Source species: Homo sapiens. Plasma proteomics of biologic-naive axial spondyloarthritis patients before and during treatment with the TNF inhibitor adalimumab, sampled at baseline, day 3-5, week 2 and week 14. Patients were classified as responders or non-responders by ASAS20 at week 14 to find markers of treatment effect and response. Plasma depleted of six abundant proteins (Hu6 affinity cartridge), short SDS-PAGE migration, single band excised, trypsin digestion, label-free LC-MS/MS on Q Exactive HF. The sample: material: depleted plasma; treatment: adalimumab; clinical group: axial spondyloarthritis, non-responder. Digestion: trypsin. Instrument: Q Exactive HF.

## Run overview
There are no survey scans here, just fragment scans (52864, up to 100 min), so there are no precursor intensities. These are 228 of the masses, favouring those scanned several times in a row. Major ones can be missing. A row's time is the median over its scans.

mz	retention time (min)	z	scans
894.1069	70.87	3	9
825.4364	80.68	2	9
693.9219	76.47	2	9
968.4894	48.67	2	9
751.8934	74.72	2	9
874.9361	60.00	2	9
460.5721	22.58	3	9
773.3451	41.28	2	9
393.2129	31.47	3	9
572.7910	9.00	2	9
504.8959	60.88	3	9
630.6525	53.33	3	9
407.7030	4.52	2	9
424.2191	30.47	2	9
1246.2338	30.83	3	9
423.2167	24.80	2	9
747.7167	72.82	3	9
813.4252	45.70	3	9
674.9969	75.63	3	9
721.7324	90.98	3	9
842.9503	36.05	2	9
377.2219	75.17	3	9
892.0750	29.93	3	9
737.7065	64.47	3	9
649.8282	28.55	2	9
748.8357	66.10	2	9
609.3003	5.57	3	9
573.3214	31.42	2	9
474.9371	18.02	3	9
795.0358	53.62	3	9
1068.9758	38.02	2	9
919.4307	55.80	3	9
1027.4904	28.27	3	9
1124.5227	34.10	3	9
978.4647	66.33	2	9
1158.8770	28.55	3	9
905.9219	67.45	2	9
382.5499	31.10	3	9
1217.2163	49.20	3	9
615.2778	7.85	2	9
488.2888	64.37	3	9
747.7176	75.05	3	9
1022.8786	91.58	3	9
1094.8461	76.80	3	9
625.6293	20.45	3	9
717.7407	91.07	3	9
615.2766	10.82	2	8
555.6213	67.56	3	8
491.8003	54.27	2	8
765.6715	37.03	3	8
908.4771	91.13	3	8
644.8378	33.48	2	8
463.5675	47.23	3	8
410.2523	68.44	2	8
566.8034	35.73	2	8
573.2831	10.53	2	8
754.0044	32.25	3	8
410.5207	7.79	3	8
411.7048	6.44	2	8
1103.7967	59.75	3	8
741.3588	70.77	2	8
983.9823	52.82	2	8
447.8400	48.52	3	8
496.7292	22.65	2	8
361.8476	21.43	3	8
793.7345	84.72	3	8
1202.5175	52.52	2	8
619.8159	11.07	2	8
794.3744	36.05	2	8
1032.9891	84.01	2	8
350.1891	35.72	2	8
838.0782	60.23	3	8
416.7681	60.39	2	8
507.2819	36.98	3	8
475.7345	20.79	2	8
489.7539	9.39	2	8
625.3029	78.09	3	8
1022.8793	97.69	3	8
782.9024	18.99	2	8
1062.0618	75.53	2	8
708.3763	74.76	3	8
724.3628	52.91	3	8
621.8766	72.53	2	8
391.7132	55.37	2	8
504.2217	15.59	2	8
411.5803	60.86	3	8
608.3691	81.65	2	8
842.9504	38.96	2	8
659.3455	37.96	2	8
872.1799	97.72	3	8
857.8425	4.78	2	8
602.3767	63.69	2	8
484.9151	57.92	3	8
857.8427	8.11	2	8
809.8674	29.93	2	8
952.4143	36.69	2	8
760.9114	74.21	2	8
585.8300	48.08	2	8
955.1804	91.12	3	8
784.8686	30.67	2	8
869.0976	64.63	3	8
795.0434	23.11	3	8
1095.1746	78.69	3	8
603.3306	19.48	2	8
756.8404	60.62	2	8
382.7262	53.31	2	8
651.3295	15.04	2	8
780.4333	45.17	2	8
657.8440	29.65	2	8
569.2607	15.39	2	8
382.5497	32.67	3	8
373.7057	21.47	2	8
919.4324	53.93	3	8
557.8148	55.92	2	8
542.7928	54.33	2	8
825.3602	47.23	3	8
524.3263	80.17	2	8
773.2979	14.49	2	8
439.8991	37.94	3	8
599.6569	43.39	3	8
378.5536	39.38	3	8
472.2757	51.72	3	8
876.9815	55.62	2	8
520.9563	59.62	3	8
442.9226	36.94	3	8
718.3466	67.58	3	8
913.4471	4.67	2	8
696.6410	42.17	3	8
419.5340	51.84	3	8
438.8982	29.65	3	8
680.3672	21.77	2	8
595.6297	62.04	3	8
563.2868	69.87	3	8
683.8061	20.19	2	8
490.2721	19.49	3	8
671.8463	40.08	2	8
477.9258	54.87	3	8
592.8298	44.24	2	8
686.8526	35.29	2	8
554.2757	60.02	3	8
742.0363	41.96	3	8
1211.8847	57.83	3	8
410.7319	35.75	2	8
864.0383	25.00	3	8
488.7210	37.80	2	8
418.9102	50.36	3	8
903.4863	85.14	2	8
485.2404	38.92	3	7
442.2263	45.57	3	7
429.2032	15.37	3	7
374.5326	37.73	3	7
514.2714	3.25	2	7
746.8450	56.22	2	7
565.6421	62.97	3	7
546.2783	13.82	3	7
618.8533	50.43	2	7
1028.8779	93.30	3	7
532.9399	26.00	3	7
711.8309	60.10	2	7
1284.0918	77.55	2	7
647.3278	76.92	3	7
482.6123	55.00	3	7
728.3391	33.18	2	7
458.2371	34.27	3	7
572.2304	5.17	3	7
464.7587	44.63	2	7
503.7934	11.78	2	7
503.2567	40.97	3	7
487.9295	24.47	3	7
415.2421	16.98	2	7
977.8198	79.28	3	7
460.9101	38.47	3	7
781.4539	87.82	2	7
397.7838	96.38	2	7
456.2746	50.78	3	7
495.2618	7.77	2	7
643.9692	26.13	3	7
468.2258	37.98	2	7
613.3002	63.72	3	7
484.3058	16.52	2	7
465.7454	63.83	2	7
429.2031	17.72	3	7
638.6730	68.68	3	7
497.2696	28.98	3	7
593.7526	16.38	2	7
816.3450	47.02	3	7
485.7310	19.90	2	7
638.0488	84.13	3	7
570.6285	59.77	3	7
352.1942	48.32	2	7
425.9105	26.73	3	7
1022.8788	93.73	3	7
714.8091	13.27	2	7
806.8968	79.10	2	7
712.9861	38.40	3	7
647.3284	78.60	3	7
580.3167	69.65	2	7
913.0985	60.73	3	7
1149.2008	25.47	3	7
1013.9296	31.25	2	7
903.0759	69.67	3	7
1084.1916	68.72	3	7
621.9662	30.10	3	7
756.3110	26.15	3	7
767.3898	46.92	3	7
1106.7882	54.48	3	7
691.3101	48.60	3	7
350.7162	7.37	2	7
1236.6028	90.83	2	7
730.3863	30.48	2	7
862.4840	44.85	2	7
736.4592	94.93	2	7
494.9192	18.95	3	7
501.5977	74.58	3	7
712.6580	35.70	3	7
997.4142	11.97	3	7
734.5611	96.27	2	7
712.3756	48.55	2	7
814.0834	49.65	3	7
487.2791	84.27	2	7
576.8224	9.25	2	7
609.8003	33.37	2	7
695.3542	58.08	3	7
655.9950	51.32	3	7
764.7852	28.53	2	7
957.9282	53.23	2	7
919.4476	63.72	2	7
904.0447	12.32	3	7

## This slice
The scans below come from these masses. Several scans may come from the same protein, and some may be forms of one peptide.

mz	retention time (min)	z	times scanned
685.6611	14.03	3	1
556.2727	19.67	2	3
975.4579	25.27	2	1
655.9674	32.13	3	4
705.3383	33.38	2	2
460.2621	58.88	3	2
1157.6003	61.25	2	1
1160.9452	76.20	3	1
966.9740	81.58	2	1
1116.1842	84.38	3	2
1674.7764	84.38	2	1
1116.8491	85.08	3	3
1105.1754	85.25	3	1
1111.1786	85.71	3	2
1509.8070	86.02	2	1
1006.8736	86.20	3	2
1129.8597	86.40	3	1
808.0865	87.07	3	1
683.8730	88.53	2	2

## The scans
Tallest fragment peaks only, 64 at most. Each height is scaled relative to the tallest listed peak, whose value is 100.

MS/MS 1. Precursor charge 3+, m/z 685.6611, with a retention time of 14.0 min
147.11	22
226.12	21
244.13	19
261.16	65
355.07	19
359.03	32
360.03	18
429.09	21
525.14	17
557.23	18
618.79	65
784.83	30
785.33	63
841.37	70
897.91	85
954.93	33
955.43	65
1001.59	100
Match: RPQ(deam)GSTC(cam)RDHENELLNK
Probability correct: 45%
Competing matches: RPQGSTC(cam)RDHEN(deam)ELLNK (prob. 35%)
Positional isomers that this scan does not fully resolve.
From: Complement C2 (C2, P06681), if the peptide is right
Fragment annotation (best match): 147.11 = y1, 244.13 = y2-NH3, 261.16 = y2, 784.83 = b13++, 841.37 = b14++, 897.91 = b15++, 954.93 = b16++, 955.43 = b16++ M+1

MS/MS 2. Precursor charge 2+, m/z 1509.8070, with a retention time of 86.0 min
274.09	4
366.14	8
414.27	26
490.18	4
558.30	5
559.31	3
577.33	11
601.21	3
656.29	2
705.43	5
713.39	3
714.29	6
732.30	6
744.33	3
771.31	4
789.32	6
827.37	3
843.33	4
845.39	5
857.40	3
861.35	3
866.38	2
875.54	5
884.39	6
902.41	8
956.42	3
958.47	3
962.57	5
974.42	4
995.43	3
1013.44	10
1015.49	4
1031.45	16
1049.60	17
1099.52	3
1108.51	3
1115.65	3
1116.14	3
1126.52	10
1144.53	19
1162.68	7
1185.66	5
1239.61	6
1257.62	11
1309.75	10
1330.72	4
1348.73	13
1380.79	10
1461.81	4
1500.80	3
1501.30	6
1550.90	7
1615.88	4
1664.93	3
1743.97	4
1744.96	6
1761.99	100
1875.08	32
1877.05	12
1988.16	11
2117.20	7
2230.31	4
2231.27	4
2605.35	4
Match: GIETGSEDLEILPNGLAFISSGLKYPGIK
Probability correct: 99%
From: Serum paraoxonase/arylesterase 1 (PON1, P27169)
Fragment annotation: 414.27 = y4, 577.33 = y5, 656.29 = b7-H2O, 705.43 = y6, 771.31 = b8-H2O, 789.32 = b8, 875.54 = y8, 884.39 = b9-H2O, 902.41 = b9, 962.57 = y9, 1013.44 = b10-H2O, 1031.45 = b10, 1049.60 = y10, 1115.65 = y21++, 1126.52 = b11-H2O, 1144.53 = b11, 1162.68 = y11, 1239.61 = b12-H2O, 1257.62 = b12, 1309.75 = y12, 1380.79 = y13, 1500.80 = prec-H2O++, 1501.30 = prec-NH3++, 1550.90 = y15, 1664.93 = y16, 1743.97 = y17-H2O, 1744.96 = y17-NH3, 1761.99 = y17, 1875.08 = y18, 1988.16 = y19, 2117.20 = y20, 2605.35 = b25

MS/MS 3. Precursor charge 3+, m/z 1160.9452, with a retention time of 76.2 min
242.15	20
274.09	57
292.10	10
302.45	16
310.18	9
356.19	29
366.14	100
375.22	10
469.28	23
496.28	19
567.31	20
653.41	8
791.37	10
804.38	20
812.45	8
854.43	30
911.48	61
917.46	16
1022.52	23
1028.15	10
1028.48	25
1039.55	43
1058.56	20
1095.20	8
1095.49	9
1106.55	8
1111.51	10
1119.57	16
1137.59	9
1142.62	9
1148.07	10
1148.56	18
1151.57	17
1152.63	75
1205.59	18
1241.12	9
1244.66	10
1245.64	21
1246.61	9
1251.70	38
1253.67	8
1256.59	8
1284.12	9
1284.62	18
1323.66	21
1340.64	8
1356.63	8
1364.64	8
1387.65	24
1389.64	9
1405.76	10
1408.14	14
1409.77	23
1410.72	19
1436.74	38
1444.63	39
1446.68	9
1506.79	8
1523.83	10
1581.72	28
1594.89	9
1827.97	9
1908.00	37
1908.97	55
Match: IQNILTEEPKVTQVYAENGTVLQGSTVASVYK at M+1
Probability correct: 50%
Competing matches: IQNILTEEPKVTQ(deam)VYAENGTVLQGSTVASVYK (prob. 30%); IQNILTEEPKVTQVYAEN(deam)GTVLQGSTVASVYK (prob. 5%)
From: Serum paraoxonase/arylesterase 1 (PON1, P27169)
Fragment annotation (best match): 242.15 = b2, 310.18 = y2, 356.19 = b3, 469.28 = b4, 496.28 = y4, 567.31 = y5, 653.41 = int(PKVTQV), 812.45 = b7, 911.48 = y9, 1022.52 = y10-NH3, 1039.55 = y10, 1106.55 = b20-NH3++, 1152.63 = y11, 1251.70 = y12, 1409.77 = y14, 1506.79 = y15-NH3, 1523.83 = y15, 1827.97 = b16

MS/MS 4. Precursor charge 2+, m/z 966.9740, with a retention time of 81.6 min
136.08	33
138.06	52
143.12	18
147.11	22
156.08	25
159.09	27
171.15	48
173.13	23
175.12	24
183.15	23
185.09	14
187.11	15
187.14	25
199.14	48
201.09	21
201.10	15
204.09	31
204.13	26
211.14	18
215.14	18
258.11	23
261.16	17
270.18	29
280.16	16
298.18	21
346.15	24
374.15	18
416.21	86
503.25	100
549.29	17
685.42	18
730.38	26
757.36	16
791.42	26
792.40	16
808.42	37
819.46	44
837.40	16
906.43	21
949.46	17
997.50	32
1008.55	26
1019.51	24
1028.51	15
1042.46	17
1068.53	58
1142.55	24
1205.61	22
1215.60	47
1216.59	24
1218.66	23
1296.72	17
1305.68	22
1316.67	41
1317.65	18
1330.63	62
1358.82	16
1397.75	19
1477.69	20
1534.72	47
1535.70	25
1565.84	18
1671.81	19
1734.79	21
Match: VVAEGFDFAN(-nh3)GINISPDGK
Probability correct: 70%
From: Serum paraoxonase/arylesterase 1 (PON1, P27169), if the peptide is right
Fragment annotation: 147.11 = y1, 171.15 = a2, 187.11 = y2-NH3, 199.14 = b2, 204.13 = y2, 258.11 = int(AEG), 270.18 = b3, 280.16 = int(ISP-H2O), 298.18 = int(ISP), 416.21 = y4, 503.25 = y5, 730.38 = y7, 997.50 = y10, 1068.53 = y11, 1215.60 = y12, 1330.63 = y13, 1477.69 = y14, 1534.72 = y15, 1734.79 = y17

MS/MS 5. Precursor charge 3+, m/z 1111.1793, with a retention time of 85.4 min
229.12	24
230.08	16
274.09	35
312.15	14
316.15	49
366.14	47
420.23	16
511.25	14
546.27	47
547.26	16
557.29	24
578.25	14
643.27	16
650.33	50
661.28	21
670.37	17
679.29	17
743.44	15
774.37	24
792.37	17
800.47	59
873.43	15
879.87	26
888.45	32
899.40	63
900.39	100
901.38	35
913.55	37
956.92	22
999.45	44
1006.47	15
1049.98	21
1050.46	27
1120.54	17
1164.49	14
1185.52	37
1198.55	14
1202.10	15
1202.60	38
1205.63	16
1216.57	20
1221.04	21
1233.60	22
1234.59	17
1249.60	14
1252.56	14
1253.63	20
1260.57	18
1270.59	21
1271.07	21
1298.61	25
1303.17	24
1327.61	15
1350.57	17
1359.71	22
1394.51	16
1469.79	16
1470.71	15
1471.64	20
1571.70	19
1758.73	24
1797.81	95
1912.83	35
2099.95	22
Match: SLDFN(deam)TLVDNISVDPETGDLWVGC(cam)HPNGMK
Probability correct: 98%
From: Serum paraoxonase/arylesterase 1 (PON1, P27169)
Fragment annotation: 229.12 = int(LD), 230.08 = int(DN), 312.15 = int(VDP), 316.15 = b3, 546.27 = y5, 578.25 = b5, 661.28 = b6-H2O, 679.29 = b6, 774.37 = b7-H2O, 792.37 = b7, 873.43 = b8-H2O, 899.40 = y16++, 900.39 = y8, 956.92 = y17++, 999.45 = y9, 1006.47 = b9, 1049.98 = y19++, 1185.52 = y10, 1216.57 = b11-NH3, 1221.04 = y22++, 1233.60 = b11, 1270.59 = y23++, 1298.61 = y11, 1571.70 = y14, 1797.81 = y16, 1912.83 = y17

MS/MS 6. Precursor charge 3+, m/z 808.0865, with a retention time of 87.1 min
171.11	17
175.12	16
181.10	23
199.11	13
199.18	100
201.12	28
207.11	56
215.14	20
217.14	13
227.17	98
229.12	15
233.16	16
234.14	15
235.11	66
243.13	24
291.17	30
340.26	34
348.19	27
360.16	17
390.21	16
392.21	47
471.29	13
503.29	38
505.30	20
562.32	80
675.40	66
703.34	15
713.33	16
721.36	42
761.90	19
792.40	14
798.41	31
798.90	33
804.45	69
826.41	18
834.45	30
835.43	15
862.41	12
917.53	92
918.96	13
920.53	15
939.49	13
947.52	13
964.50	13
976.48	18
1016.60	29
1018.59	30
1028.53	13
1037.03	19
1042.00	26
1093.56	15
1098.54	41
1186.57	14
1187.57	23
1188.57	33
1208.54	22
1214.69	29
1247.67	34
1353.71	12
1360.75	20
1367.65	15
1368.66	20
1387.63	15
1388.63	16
Match: ILLMDLNEEDPTVLELGITGSK + a sodium ion in place of a proton (+21.982 Da) (site open)
Probability correct: 90%
From: Serum paraoxonase/arylesterase 1 (PON1, P27169)
Fragment annotation: 171.11 = int(LG), 181.10 = int(PT-H2O), 199.11 = int(PT), 199.18 = a2, 201.12 = int(TV), 215.14 = int(IT), 227.17 = b2, 229.12 = int(DL), 234.14 = y2, 243.13 = int(LE), 291.17 = y3, 340.26 = b3, 360.16 = int(LMD), 392.21 = y4, 505.30 = y5, 562.32 = y6, 675.40 = y7, 804.45 = y8, 862.41 = y16++, 917.53 = y9, 918.96 = y17++, 976.48 = y18++, 1016.60 = y10, 1042.00 = y19++, 1098.54 = y20++, 1208.54 = b10, 1214.69 = y12, 1388.63 = b12-H2O

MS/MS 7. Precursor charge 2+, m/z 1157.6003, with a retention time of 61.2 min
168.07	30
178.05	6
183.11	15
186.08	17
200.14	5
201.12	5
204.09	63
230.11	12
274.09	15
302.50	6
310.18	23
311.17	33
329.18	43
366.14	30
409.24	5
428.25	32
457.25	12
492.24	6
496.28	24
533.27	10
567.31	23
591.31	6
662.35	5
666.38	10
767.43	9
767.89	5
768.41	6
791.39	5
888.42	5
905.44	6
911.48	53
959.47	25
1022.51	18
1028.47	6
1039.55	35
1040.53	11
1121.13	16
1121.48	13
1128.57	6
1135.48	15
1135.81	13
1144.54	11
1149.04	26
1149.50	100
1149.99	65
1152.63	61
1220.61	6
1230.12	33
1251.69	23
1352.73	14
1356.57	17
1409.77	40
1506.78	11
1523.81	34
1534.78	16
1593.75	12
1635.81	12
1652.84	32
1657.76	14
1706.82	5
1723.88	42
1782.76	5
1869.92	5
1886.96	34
Match: VTQVYAENGTVLQGSTVASVYK
Probability correct: 99%
From: Serum paraoxonase/arylesterase 1 (PON1, P27169)
Fragment annotation: 183.11 = b2-H2O, 201.12 = b2, 230.11 = int(TQ), 310.18 = y2, 311.17 = b3-H2O, 329.18 = b3, 409.24 = y3, 428.25 = b4, 492.24 = int(TQVY), 496.28 = y4, 567.31 = y5, 591.31 = b5, 662.35 = b6, 666.38 = y6, 767.43 = y7, 791.39 = b7, 888.42 = b8-NH3, 905.44 = b8, 911.48 = y9, 1022.51 = y10-NH3, 1039.55 = y10, 1152.63 = y11, 1251.69 = y12, 1352.73 = y13, 1409.77 = y14, 1506.78 = y15-NH3, 1523.81 = y15, 1635.81 = y16-NH3, 1652.84 = y16, 1723.88 = y17, 1869.92 = y18-NH3, 1886.96 = y18

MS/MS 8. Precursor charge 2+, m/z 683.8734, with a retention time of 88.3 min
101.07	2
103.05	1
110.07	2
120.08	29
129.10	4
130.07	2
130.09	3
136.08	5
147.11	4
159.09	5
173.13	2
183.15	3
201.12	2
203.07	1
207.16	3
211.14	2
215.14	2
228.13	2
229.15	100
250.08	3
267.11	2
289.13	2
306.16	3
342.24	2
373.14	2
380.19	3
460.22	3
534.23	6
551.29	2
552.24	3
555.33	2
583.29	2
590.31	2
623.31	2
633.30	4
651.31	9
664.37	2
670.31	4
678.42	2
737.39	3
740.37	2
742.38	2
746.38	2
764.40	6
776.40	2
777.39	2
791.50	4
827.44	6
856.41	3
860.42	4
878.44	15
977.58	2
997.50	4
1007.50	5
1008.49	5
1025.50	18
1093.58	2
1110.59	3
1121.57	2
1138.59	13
Match: Q(deam)HLGDVLNFLPL
Probability correct: 98%
From: Complement C2 (C2, P06681)
Fragment annotation: 110.07 = immonium H, 120.08 = immonium F, 211.14 = y2-H2O, 228.13 = int(LN), 229.15 = y2, 250.08 = b2-NH3, 267.11 = b2, 342.24 = y3, 380.19 = b3, 534.23 = b5-H2O, 552.24 = b5, 623.31 = a6, 633.30 = b6-H2O, 651.31 = b6, 746.38 = b7-H2O, 764.40 = b7, 860.42 = b8-H2O, 878.44 = b8, 997.50 = a9, 1007.50 = b9-H2O, 1008.49 = b9-H2O M+1, 1025.50 = b9, 1110.59 = a10, 1138.59 = b10

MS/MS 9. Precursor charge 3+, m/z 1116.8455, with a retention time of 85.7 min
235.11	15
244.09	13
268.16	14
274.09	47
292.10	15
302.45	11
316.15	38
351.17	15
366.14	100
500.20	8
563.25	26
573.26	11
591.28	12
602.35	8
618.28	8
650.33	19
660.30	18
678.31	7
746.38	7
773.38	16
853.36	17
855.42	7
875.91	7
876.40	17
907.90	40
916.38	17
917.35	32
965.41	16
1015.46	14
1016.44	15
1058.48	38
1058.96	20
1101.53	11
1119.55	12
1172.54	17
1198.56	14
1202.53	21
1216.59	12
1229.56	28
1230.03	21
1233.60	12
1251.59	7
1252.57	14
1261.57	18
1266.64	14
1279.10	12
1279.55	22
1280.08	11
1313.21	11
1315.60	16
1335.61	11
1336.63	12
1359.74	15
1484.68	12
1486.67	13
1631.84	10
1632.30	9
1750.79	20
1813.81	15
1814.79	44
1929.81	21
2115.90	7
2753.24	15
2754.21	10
Match: SLDFNTLVDNISVDPETGDLWVGC(cam)HPN(deam)GM(ox)K at M+1
Probability correct: 85%
From: Serum paraoxonase/arylesterase 1 (PON1, P27169)
Fragment annotation: 316.15 = b3, 351.17 = y3, 500.20 = y9-NH3++, 563.25 = y5, 660.30 = b6-H2O, 678.31 = b6, 773.38 = b7-H2O, 853.36 = y8-CH4SO, 875.91 = y16-CH4SO++, 907.90 = y16++, 917.35 = y8, 965.41 = y17++, 1016.44 = y9, 1058.48 = y19++, 1101.53 = b10-H2O, 1119.55 = b10, 1202.53 = y10, 1229.56 = y22++, 1251.59 = y11-CH4SO, 1315.60 = y11, 1335.61 = y24++, 1750.79 = y16-CH4SO, 1814.79 = y16, 1929.81 = y17, 2115.90 = y19, 2753.24 = y25-H2O, 2754.21 = y25-NH3

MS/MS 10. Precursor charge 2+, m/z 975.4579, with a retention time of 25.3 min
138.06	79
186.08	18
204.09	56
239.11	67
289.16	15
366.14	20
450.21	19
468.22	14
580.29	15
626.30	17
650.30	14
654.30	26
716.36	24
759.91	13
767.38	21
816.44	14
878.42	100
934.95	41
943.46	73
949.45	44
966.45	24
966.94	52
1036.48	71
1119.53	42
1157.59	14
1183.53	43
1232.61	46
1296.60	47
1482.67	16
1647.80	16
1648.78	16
Match: HTASAWLM(ox)SAPNSGPHNR
Probability correct: 99%
From: N-acetylmuramoyl-L-alanine amidase (PGLYRP2, Q96PD5)
Fragment annotation: 239.11 = b2, 289.16 = y2, 450.21 = b5-H2O, 468.22 = b5, 580.29 = y5, 626.30 = a6, 650.30 = y6-NH3, 654.30 = b6, 767.38 = b7, 878.42 = y8, 943.46 = prec-CH4SO++, 949.45 = y9, 966.45 = prec-H2O++, 966.94 = prec-NH3++, 1036.48 = y10, 1119.53 = y11-CH4SO, 1183.53 = y11, 1232.61 = y12-CH4SO, 1296.60 = y12, 1482.67 = y13

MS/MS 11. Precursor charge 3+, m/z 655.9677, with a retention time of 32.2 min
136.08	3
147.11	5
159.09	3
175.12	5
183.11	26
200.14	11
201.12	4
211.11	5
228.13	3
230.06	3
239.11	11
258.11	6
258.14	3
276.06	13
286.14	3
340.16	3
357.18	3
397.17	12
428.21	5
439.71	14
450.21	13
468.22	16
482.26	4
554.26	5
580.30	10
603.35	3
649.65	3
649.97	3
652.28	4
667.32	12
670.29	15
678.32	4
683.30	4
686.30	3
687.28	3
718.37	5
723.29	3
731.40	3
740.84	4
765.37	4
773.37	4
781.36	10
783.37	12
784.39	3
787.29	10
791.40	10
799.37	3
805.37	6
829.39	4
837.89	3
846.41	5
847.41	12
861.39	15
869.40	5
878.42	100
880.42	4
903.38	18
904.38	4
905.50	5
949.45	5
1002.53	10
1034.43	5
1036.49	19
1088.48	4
Against scan 10, this peptide measures about 15.98 Da heavier. The peaks in common include scan 10's b2, b5, y5, y8, y9 and y10. Moved by the same mass: scan 10's b7 to 783.37.
Match: HTASAW(ox)LM(ox)SAPNSGPHNR
Probability correct: 90%
From: N-acetylmuramoyl-L-alanine amidase (PGLYRP2, Q96PD5)
Fragment annotation: 159.09 = immonium W, 175.12 = y1, 239.11 = b2, 439.71 = y8++, 450.21 = b5-H2O, 468.22 = b5, 580.30 = y5, 649.97 = prec-H2O+++, 652.28 = b6-H2O, 667.32 = y6, 670.29 = b6, 740.84 = y13-H2O++, 765.37 = b7-H2O, 781.36 = y7, 783.37 = b7, 861.39 = y8-NH3, 878.42 = y8, 949.45 = y9, 1036.49 = y10, 1088.48 = b10

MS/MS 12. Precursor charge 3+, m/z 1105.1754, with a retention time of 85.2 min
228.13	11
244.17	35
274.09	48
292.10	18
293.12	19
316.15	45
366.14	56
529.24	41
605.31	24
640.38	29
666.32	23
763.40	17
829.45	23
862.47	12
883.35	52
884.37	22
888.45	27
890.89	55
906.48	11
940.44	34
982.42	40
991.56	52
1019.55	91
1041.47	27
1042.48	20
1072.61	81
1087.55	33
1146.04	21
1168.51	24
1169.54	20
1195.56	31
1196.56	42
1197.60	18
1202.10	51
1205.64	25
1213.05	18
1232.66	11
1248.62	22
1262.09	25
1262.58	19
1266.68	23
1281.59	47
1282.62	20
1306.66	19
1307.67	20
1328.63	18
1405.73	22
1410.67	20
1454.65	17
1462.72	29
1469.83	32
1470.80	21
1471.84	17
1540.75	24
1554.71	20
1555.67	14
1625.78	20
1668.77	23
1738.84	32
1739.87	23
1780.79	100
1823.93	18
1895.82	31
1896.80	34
Match: SLDFNTLVDNISVDPETGDLWVGC(cam)HPN(-nh3)GMK
Probability correct: 35%
From: Serum paraoxonase/arylesterase 1 (PON1, P27169), if the peptide is right
Fragment annotation: 316.15 = b3, 529.24 = y5, 883.35 = y8, 890.89 = y16++, 982.42 = y9, 1041.47 = y19++, 1146.04 = y21-H2O++, 1168.51 = y10, 1281.59 = y11, 1554.71 = y14, 1780.79 = y16, 1895.82 = y17

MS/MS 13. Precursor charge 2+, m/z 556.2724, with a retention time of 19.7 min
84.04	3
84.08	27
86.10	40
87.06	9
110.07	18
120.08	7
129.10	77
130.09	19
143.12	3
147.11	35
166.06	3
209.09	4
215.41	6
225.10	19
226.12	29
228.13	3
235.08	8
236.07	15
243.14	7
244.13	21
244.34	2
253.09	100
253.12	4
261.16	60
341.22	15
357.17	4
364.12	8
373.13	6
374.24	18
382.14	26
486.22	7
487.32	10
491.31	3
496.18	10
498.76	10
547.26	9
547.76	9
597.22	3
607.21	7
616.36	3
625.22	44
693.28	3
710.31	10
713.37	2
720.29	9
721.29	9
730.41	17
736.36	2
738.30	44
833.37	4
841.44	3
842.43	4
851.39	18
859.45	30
Match: DHENELLNK
Probability correct: 99%
From: Complement C2 (C2, P06681)
Fragment annotation: 84.04 = immonium E-H2O, 84.08 = immonium K-NH3, 86.10 = immonium L/I, 87.06 = immonium N, 110.07 = immonium H, 129.10 = y1-H2O, 130.09 = y1-NH3, 147.11 = y1, 225.10 = a2, 228.13 = int(LN), 235.08 = b2-H2O, 243.14 = y2-H2O, 244.13 = y2-NH3, 253.09 = b2, 261.16 = y2, 341.22 = int(LLN), 364.12 = b3-H2O, 373.13 = int(ENE), 374.24 = y3, 382.14 = b3, 486.22 = int(ENEL), 487.32 = y4, 496.18 = b4, 498.76 = y8++, 547.26 = prec-H2O++, 547.76 = prec-NH3++, 607.21 = b5-H2O, 616.36 = y5, 625.22 = b5, 710.31 = a6, 720.29 = b6-H2O, 730.41 = y6, 738.30 = b6, 841.44 = y7-H2O, 842.43 = y7-NH3, 851.39 = b7, 859.45 = y7

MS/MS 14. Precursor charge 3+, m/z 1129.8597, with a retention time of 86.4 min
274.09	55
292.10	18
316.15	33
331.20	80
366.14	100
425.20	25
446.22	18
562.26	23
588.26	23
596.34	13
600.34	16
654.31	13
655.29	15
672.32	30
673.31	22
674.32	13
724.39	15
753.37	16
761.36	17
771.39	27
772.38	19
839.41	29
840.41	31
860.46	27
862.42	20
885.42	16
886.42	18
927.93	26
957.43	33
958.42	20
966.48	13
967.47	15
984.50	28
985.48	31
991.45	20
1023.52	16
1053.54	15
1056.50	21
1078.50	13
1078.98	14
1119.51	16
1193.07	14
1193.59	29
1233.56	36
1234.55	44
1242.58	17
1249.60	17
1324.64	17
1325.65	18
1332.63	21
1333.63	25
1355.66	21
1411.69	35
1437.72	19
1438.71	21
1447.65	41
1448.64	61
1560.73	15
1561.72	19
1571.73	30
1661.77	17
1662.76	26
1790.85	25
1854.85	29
Match: SLDFNTLVDNISVDPETGDLWVGC(cam)H(cam)PNGMK
Probability correct: 30%
Competing matches: SLDFNTLVDNISVDPETGDLWVGC(cam)HPNGM(cam)K (prob. 10%)
Positional isomers that this scan does not fully resolve.
From: Serum paraoxonase/arylesterase 1 (PON1, P27169), if the peptide is right
Fragment annotation (best match): 316.15 = b3, 927.93 = y16++, 957.43 = y8, 1056.50 = y9, 1078.50 = y19++, 1242.58 = y10, 1355.66 = y11, 1854.85 = y16

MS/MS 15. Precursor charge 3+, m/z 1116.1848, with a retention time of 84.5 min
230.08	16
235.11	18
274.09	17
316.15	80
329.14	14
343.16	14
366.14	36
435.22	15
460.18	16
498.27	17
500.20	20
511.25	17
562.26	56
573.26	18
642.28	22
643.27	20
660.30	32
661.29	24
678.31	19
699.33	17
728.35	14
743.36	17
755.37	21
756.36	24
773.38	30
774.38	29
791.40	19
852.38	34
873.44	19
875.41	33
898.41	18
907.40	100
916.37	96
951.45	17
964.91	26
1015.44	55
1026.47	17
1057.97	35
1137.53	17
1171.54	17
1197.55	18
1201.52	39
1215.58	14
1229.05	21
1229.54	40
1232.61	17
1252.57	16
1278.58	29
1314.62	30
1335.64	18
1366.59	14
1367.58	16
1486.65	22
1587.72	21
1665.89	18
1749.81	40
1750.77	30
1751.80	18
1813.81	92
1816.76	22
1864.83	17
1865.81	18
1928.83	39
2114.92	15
Match: SLDFNTLVDNISVDPETGDLWVGC(cam)HPNGM(ox)K
Probability correct: 99%
From: Serum paraoxonase/arylesterase 1 (PON1, P27169)
Fragment annotation: 230.08 = int(DN), 316.15 = b3, 329.14 = int(VDN), 343.16 = int(DNI), 498.27 = y5-CH4SO, 500.20 = int(PETGD), 562.26 = y5, 660.30 = b6-H2O, 661.29 = b6-NH3, 678.31 = b6, 699.33 = y6, 773.38 = b7-H2O, 774.38 = b7-NH3, 791.40 = b7, 852.38 = y8-CH4SO, 873.44 = b8-NH3, 875.41 = y16-CH4SO++, 898.41 = y16-H2O++, 907.40 = y16++, 916.37 = y8, 951.45 = y9-CH4SO, 964.91 = y17++, 1015.44 = y9, 1057.97 = y19++, 1137.53 = y10-CH4SO, 1171.54 = y21++, 1201.52 = y10, 1215.58 = b11-NH3, 1229.05 = y22++, 1229.54 = y22++ M+1, 1232.61 = b11, 1278.58 = y23++, 1314.62 = y11, 1486.65 = y13, 1587.72 = y14, 1749.81 = y16-CH4SO, 1813.81 = y16, 1864.83 = y17-CH4SO, 1928.83 = y17, 2114.92 = y19

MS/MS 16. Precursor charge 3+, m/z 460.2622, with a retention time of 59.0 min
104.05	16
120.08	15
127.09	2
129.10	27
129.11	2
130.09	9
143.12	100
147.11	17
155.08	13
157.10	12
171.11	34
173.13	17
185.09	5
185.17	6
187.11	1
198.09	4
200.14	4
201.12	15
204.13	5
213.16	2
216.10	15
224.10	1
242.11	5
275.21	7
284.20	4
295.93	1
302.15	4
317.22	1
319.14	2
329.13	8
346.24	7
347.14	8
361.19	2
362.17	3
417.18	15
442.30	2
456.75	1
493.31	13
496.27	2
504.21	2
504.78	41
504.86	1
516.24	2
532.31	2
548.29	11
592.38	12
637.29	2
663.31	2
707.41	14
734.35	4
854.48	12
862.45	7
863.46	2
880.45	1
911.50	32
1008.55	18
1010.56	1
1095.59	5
Match: AVISPGFDVFAKK
Probability correct: 99%
From: Complement C2 (C2, P06681)
Fragment annotation: 120.08 = immonium F, 127.09 = int(PG-CO), 129.10 = y1-H2O, 130.09 = y1-NH3, 143.12 = a2, 147.11 = y1, 155.08 = int(PG), 157.10 = int(SP-CO), 171.11 = b2, 173.13 = int(IS-CO), 185.09 = int(SP), 185.17 = int(VI-CO), 200.14 = int(AK), 201.12 = int(IS), 213.16 = int(VI), 224.10 = int(SPG-H2O), 242.11 = int(SPG), 275.21 = y2, 284.20 = b3, 302.15 = int(PGF), 346.24 = y3, 362.17 = int(FDV), 417.18 = int(PGFD), 493.31 = y4, 504.78 = y9++, 516.24 = int(PGFDV), 548.29 = y10++, 592.38 = y5, 663.31 = int(PGFDVF), 707.41 = y6, 854.48 = y7, 911.50 = y8, 1008.55 = y9, 1095.59 = y10

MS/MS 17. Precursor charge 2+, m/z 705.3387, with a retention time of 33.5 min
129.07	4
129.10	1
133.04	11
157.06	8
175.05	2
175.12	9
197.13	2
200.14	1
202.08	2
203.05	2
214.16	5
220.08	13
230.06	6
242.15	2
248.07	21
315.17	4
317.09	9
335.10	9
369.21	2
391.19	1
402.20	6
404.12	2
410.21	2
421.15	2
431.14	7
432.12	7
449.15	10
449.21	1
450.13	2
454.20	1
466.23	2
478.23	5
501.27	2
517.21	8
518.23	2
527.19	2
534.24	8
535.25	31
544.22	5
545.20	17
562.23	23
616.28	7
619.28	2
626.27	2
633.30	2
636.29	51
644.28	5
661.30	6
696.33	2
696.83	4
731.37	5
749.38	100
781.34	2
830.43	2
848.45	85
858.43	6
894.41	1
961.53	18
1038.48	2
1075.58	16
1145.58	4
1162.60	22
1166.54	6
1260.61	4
Match: C(cam)SSNLVLTGSSER
Probability correct: 99%
From: Complement C2 (C2, P06681)
Fragment annotation: 133.04 = a1, 175.12 = y1, 202.08 = int(SN), 220.08 = a2, 230.06 = b2-H2O, 248.07 = b2, 315.17 = int(SNL), 317.09 = b3-H2O, 335.10 = b3, 391.19 = y3, 402.20 = int(SSNL), 421.15 = a4, 431.14 = b4-H2O, 432.12 = b4-NH3, 449.15 = b4, 478.23 = y4, 518.23 = y5-NH3, 534.24 = a5, 535.25 = y5, 544.22 = b5-H2O, 545.20 = b5-NH3, 562.23 = b5, 633.30 = a6, 636.29 = y6, 644.28 = b6-NH3, 661.30 = b6, 696.33 = prec-H2O++, 696.83 = prec-NH3++, 731.37 = y7-H2O, 749.38 = y7, 830.43 = y8-H2O, 848.45 = y8, 961.53 = y9, 1075.58 = y10, 1145.58 = y11-NH3, 1162.60 = y11

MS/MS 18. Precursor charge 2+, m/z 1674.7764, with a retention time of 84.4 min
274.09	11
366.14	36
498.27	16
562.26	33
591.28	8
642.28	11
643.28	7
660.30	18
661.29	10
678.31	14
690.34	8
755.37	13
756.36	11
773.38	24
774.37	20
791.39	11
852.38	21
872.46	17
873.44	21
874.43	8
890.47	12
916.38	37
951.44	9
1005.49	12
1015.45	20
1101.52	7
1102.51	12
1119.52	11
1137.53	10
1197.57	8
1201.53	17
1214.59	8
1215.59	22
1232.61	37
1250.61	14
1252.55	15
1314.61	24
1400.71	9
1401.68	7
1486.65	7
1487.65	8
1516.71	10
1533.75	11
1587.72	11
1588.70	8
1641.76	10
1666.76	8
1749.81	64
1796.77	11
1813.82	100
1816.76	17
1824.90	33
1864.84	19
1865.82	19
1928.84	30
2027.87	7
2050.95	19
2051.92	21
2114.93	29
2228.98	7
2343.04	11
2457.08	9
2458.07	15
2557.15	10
Match: SLDFNTLVDNISVDPETGDLWVGC(cam)HPNGM(ox)K at M+2
Probability correct: 95%
From: Serum paraoxonase/arylesterase 1 (PON1, P27169)
Fragment annotation: 498.27 = y5-CH4SO, 562.26 = y5, 660.30 = b6-H2O, 661.29 = b6-NH3, 678.31 = b6, 773.38 = b7-H2O, 774.37 = b7-NH3, 791.39 = b7, 852.38 = y8-CH4SO, 872.46 = b8-H2O, 873.44 = b8-NH3, 890.47 = b8, 916.38 = y8, 1005.49 = b9, 1015.45 = y9, 1101.52 = b10-H2O, 1102.51 = b10-NH3, 1119.52 = b10, 1137.53 = y10-CH4SO, 1201.53 = y10, 1214.59 = b11-H2O, 1215.59 = b11-NH3, 1232.61 = b11, 1250.61 = y11-CH4SO, 1314.61 = y11, 1400.71 = b13-H2O, 1401.68 = b13-NH3, 1486.65 = y13, 1487.65 = y13 M+1, 1516.71 = b14-NH3, 1533.75 = b14, 1587.72 = y14, 1749.81 = y16-CH4SO, 1796.77 = y16-NH3, 1813.82 = y16, 1864.84 = y17-CH4SO, 1928.84 = y17, 2027.87 = y18, 2114.93 = y19, 2457.08 = y22, 2458.07 = y22 M+1

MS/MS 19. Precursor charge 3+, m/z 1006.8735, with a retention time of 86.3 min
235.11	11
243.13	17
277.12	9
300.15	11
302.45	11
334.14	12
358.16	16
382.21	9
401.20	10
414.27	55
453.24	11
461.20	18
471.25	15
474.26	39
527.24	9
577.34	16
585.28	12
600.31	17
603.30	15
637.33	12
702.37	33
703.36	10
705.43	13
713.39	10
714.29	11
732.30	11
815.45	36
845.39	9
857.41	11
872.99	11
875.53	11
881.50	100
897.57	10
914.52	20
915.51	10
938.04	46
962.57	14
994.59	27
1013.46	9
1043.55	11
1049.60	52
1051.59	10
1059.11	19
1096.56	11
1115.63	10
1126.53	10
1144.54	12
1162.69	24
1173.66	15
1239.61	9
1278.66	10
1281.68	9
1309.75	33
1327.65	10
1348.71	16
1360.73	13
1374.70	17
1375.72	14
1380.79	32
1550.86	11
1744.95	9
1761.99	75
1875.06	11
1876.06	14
The same neutral mass as scan 2, at another charge and at about the same time. The peaks in common include scan 2's y9, y10, y11, y12, y13, y17, y18 and y21++.
Match: GIETGSEDLEILPNGLAFISSGLKYPGIK
Probability correct: 99%
From: Serum paraoxonase/arylesterase 1 (PON1, P27169)
Fragment annotation: 243.13 = int(IE), 300.15 = b3, 358.16 = int(EDL), 382.21 = int(LPNG), 401.20 = b4, 414.27 = y4, 453.24 = int(PNGLA), 471.25 = int(DLEI), 527.24 = b6-H2O, 577.34 = y5, 705.43 = y6, 872.99 = y17-NH3++, 875.53 = y8, 881.50 = y17++, 938.04 = y18++, 962.57 = y9, 994.59 = y19++, 1013.46 = b10-H2O, 1049.60 = y10, 1059.11 = y20++, 1115.63 = y21++, 1126.53 = b11-H2O, 1144.54 = b11, 1162.69 = y11, 1239.61 = b12-H2O, 1309.75 = y12, 1380.79 = y13, 1744.95 = y17-NH3, 1761.99 = y17, 1875.06 = y18, 1876.06 = y18 M+1

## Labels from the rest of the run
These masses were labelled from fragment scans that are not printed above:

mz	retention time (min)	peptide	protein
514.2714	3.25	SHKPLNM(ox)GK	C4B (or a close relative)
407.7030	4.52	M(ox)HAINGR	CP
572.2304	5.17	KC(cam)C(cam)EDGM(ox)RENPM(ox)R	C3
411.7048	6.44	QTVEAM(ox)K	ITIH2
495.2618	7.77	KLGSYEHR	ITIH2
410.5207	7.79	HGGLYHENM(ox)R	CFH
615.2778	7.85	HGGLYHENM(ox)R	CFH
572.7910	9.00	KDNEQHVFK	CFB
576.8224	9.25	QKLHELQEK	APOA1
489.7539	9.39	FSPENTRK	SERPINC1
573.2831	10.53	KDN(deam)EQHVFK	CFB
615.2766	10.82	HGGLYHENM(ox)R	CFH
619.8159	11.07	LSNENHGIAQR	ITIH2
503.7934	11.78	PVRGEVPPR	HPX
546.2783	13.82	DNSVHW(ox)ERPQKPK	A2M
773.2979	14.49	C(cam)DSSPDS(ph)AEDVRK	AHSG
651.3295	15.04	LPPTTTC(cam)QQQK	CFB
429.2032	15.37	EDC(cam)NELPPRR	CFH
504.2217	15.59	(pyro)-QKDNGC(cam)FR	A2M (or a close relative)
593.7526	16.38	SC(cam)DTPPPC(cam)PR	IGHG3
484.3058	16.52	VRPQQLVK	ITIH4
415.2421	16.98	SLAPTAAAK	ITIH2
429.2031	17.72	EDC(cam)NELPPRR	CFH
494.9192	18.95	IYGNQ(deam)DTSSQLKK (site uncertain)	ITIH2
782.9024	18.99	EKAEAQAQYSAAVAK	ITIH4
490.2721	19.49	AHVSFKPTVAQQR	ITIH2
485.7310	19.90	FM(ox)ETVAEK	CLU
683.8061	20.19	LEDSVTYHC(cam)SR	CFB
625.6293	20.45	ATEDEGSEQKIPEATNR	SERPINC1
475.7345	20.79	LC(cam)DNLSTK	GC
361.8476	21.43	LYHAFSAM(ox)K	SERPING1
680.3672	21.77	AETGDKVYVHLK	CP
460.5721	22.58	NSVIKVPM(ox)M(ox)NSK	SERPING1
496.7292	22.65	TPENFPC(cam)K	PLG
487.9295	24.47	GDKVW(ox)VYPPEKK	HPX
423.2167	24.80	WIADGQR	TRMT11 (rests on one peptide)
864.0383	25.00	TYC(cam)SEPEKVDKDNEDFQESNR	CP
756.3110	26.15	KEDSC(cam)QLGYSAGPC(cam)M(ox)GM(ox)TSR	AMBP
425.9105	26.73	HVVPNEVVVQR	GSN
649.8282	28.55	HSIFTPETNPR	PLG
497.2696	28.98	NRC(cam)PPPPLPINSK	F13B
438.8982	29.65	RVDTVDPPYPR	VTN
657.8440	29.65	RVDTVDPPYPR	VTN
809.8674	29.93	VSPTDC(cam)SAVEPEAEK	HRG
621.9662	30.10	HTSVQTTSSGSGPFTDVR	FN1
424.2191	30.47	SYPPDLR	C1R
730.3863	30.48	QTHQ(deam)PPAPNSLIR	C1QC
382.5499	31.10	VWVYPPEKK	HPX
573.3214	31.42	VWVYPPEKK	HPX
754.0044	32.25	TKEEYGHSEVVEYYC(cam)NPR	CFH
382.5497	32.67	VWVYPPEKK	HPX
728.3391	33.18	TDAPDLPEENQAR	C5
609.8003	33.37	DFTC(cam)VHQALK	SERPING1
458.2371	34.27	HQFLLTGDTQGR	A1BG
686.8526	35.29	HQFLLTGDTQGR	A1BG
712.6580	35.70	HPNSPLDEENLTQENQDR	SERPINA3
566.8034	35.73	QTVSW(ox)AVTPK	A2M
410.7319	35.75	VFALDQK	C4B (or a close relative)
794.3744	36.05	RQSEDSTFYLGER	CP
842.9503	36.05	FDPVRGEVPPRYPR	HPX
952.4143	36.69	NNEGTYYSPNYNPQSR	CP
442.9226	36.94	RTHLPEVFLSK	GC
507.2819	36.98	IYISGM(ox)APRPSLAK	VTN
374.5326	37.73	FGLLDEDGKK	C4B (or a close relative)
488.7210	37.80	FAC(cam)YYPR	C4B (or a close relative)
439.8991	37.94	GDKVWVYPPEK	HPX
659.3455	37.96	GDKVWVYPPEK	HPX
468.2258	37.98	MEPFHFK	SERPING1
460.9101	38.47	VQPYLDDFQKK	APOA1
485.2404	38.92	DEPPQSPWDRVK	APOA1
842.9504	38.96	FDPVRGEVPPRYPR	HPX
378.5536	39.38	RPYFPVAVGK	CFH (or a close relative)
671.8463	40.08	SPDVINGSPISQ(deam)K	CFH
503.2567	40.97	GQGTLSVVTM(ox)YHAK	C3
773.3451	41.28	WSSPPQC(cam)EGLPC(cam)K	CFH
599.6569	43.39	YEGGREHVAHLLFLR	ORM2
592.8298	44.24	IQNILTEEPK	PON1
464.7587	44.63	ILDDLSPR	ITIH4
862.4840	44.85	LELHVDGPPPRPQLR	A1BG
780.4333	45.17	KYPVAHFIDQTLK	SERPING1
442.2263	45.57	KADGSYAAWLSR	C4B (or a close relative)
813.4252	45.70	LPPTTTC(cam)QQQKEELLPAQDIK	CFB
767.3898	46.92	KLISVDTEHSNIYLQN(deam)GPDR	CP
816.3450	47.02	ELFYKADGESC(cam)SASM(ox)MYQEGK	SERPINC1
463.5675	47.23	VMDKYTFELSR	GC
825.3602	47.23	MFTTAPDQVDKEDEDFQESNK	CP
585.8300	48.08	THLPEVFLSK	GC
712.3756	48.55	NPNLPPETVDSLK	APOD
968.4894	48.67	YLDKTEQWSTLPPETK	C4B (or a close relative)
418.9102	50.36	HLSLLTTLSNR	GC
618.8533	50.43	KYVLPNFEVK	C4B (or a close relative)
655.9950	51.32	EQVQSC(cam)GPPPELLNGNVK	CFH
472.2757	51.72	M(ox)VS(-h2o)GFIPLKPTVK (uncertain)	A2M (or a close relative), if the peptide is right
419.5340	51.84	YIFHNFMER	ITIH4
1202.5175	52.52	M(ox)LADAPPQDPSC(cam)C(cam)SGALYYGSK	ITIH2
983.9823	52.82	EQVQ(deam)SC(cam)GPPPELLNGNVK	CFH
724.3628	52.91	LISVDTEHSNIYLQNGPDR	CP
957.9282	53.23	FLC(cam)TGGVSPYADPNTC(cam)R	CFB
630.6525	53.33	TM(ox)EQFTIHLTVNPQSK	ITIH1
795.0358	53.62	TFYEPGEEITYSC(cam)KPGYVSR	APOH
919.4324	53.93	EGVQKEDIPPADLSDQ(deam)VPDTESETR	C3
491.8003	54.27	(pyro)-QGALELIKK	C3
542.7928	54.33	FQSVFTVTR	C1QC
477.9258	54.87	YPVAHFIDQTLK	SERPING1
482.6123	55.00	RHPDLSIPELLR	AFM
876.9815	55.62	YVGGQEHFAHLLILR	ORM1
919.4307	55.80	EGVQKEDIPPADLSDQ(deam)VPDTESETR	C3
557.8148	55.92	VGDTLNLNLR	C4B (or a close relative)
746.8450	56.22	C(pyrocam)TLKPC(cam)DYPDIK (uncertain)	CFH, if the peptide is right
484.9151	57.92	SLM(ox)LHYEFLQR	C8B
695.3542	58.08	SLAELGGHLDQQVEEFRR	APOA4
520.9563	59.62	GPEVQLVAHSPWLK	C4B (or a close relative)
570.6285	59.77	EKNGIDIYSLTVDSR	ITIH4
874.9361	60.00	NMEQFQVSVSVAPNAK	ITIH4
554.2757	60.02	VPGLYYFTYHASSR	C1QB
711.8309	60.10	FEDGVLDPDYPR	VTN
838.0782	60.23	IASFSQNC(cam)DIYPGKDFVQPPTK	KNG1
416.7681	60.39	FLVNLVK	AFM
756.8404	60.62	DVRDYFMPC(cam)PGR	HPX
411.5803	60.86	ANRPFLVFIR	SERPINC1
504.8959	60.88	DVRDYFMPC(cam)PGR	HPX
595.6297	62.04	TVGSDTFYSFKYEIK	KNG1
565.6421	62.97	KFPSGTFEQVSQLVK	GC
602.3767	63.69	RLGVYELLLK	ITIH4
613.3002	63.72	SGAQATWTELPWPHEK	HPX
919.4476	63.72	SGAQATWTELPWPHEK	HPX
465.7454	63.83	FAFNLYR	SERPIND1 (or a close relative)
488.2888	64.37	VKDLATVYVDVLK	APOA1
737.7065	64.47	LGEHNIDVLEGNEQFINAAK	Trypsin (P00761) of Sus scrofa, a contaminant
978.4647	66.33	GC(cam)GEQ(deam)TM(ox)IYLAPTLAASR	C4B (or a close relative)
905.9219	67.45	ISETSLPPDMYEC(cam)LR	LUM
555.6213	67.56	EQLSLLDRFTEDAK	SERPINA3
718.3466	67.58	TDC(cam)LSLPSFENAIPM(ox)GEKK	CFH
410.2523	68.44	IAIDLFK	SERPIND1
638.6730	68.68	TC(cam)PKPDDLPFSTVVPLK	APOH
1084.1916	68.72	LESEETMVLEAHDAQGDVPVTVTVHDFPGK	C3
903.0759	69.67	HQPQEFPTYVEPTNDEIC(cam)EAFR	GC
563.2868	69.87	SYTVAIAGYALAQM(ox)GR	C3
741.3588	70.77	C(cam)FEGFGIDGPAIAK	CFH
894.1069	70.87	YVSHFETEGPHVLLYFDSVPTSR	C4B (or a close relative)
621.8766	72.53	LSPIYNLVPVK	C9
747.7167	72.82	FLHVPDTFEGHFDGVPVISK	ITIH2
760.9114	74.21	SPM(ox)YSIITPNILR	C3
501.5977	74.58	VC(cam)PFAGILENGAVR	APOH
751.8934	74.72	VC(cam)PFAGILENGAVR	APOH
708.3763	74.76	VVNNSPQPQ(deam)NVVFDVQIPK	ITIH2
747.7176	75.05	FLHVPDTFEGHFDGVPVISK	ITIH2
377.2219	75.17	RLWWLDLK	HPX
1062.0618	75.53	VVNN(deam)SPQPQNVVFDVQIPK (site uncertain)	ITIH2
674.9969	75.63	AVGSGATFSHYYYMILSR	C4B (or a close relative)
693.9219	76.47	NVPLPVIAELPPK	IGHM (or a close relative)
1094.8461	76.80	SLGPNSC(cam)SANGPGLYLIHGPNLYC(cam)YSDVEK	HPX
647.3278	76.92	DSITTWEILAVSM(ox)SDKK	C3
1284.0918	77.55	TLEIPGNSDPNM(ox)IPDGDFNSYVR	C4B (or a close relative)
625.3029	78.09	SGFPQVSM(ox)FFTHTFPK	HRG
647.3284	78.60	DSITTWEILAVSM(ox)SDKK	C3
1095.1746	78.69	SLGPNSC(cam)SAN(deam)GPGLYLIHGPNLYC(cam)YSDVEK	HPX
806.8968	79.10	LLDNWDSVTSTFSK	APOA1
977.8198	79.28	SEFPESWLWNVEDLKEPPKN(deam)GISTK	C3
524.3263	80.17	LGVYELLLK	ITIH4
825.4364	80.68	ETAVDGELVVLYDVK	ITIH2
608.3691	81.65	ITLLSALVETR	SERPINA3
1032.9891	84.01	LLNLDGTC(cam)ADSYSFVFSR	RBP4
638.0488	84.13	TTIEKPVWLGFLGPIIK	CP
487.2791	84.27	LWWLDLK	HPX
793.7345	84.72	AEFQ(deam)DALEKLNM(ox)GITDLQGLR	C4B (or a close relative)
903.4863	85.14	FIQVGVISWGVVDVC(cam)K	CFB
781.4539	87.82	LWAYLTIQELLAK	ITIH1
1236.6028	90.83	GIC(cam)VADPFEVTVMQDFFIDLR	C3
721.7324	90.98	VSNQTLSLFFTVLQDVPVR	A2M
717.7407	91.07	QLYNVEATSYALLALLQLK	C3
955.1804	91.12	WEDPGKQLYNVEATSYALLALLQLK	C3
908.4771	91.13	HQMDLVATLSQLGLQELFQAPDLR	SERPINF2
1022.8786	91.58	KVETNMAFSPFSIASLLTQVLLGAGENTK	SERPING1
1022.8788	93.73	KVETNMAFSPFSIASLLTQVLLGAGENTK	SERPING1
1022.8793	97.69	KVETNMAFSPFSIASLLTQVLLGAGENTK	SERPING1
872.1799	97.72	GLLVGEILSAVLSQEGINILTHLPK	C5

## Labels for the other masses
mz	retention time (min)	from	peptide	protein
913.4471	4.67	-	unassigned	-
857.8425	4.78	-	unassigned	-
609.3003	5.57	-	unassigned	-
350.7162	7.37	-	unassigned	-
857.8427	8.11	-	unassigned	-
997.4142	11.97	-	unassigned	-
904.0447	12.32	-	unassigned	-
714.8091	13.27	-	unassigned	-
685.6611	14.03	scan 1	RPQ(deam)GSTC(cam)RDHENELLNK (only a guess)	C2, if the peptide is right
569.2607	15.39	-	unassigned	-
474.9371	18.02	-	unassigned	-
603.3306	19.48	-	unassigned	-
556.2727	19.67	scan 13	DHENELLNK	C2
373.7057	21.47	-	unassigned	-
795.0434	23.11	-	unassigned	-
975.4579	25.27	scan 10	HTASAWLM(ox)SAPNSGPHNR	PGLYRP2
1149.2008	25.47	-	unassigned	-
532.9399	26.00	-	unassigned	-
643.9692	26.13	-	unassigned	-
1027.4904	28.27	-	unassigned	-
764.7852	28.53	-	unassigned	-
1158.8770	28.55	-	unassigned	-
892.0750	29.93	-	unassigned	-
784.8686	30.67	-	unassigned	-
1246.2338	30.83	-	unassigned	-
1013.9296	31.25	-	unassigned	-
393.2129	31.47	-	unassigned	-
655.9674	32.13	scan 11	HTASAW(ox)LM(ox)SAPNSGPHNR	PGLYRP2
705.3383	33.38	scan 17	C(cam)SSNLVLTGSSER	C2
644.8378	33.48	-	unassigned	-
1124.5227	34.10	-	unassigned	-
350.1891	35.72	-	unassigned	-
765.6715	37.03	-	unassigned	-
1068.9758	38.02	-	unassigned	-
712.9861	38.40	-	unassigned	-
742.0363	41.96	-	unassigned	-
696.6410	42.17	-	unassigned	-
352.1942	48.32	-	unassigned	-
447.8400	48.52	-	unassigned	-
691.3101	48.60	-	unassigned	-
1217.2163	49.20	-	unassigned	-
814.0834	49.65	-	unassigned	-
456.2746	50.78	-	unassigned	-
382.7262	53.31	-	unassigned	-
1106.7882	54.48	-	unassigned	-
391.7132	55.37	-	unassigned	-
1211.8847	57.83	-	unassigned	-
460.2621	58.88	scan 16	AVISPGFDVFAKK	C2
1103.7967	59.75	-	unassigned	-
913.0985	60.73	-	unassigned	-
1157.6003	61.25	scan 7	VTQVYAENGTVLQGSTVASVYK	PON1
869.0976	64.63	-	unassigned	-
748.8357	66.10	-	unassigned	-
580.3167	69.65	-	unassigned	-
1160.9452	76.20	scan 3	IQNILTEEPKVTQVYAENGTVLQGSTVASVYK at M+1 (modification uncertain)	PON1
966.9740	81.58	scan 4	VVAEGFDFAN(-nh3)GINISPDGK (uncertain)	PON1, if the peptide is right
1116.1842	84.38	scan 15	SLDFNTLVDNISVDPETGDLWVGC(cam)HPNGM(ox)K	PON1
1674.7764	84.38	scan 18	SLDFNTLVDNISVDPETGDLWVGC(cam)HPNGM(ox)K at M+2	PON1
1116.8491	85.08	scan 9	SLDFNTLVDNISVDPETGDLWVGC(cam)HPN(deam)GM(ox)K at M+1	PON1
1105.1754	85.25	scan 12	SLDFNTLVDNISVDPETGDLWVGC(cam)HPN(-nh3)GMK (only a guess)	PON1, if the peptide is right
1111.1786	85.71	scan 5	SLDFN(deam)TLVDNISVDPETGDLWVGC(cam)HPNGMK	PON1
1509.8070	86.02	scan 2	GIETGSEDLEILPNGLAFISSGLKYPGIK	PON1
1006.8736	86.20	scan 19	GIETGSEDLEILPNGLAFISSGLKYPGIK	PON1
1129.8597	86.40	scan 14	SLDFNTLVDNISVDPETGDLWVGC(cam)H(cam)PNGMK (only a guess)	PON1, if the peptide is right
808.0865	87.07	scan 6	ILLMDLNEEDPTVLELGITGSK with a sodium ion in place of a proton (+21.982 Da) (unlocalised)	PON1
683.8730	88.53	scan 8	Q(deam)HLGDVLNFLPL	C2
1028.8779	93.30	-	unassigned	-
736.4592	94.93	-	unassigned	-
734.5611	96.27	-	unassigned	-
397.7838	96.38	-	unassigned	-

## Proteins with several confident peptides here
- Scans 2, 3, 5, 6, 7, 9, 15, 18 and 19: 5 peptides of Serum paraoxonase/arylesterase 1 (PON1, P27169). These scans cover residues 47-75, 85-106, 261-290 and 307-338 of its 355 residues. Scans 4, 12 and 14 may belong here too.
- Scans 8, 13, 16 and 17: 4 peptides of Complement C2 (C2, P06681). These scans cover residues 177-189, 538-550, 602-610 and 741-752 of its 752 residues. Scan 1 may belong here too.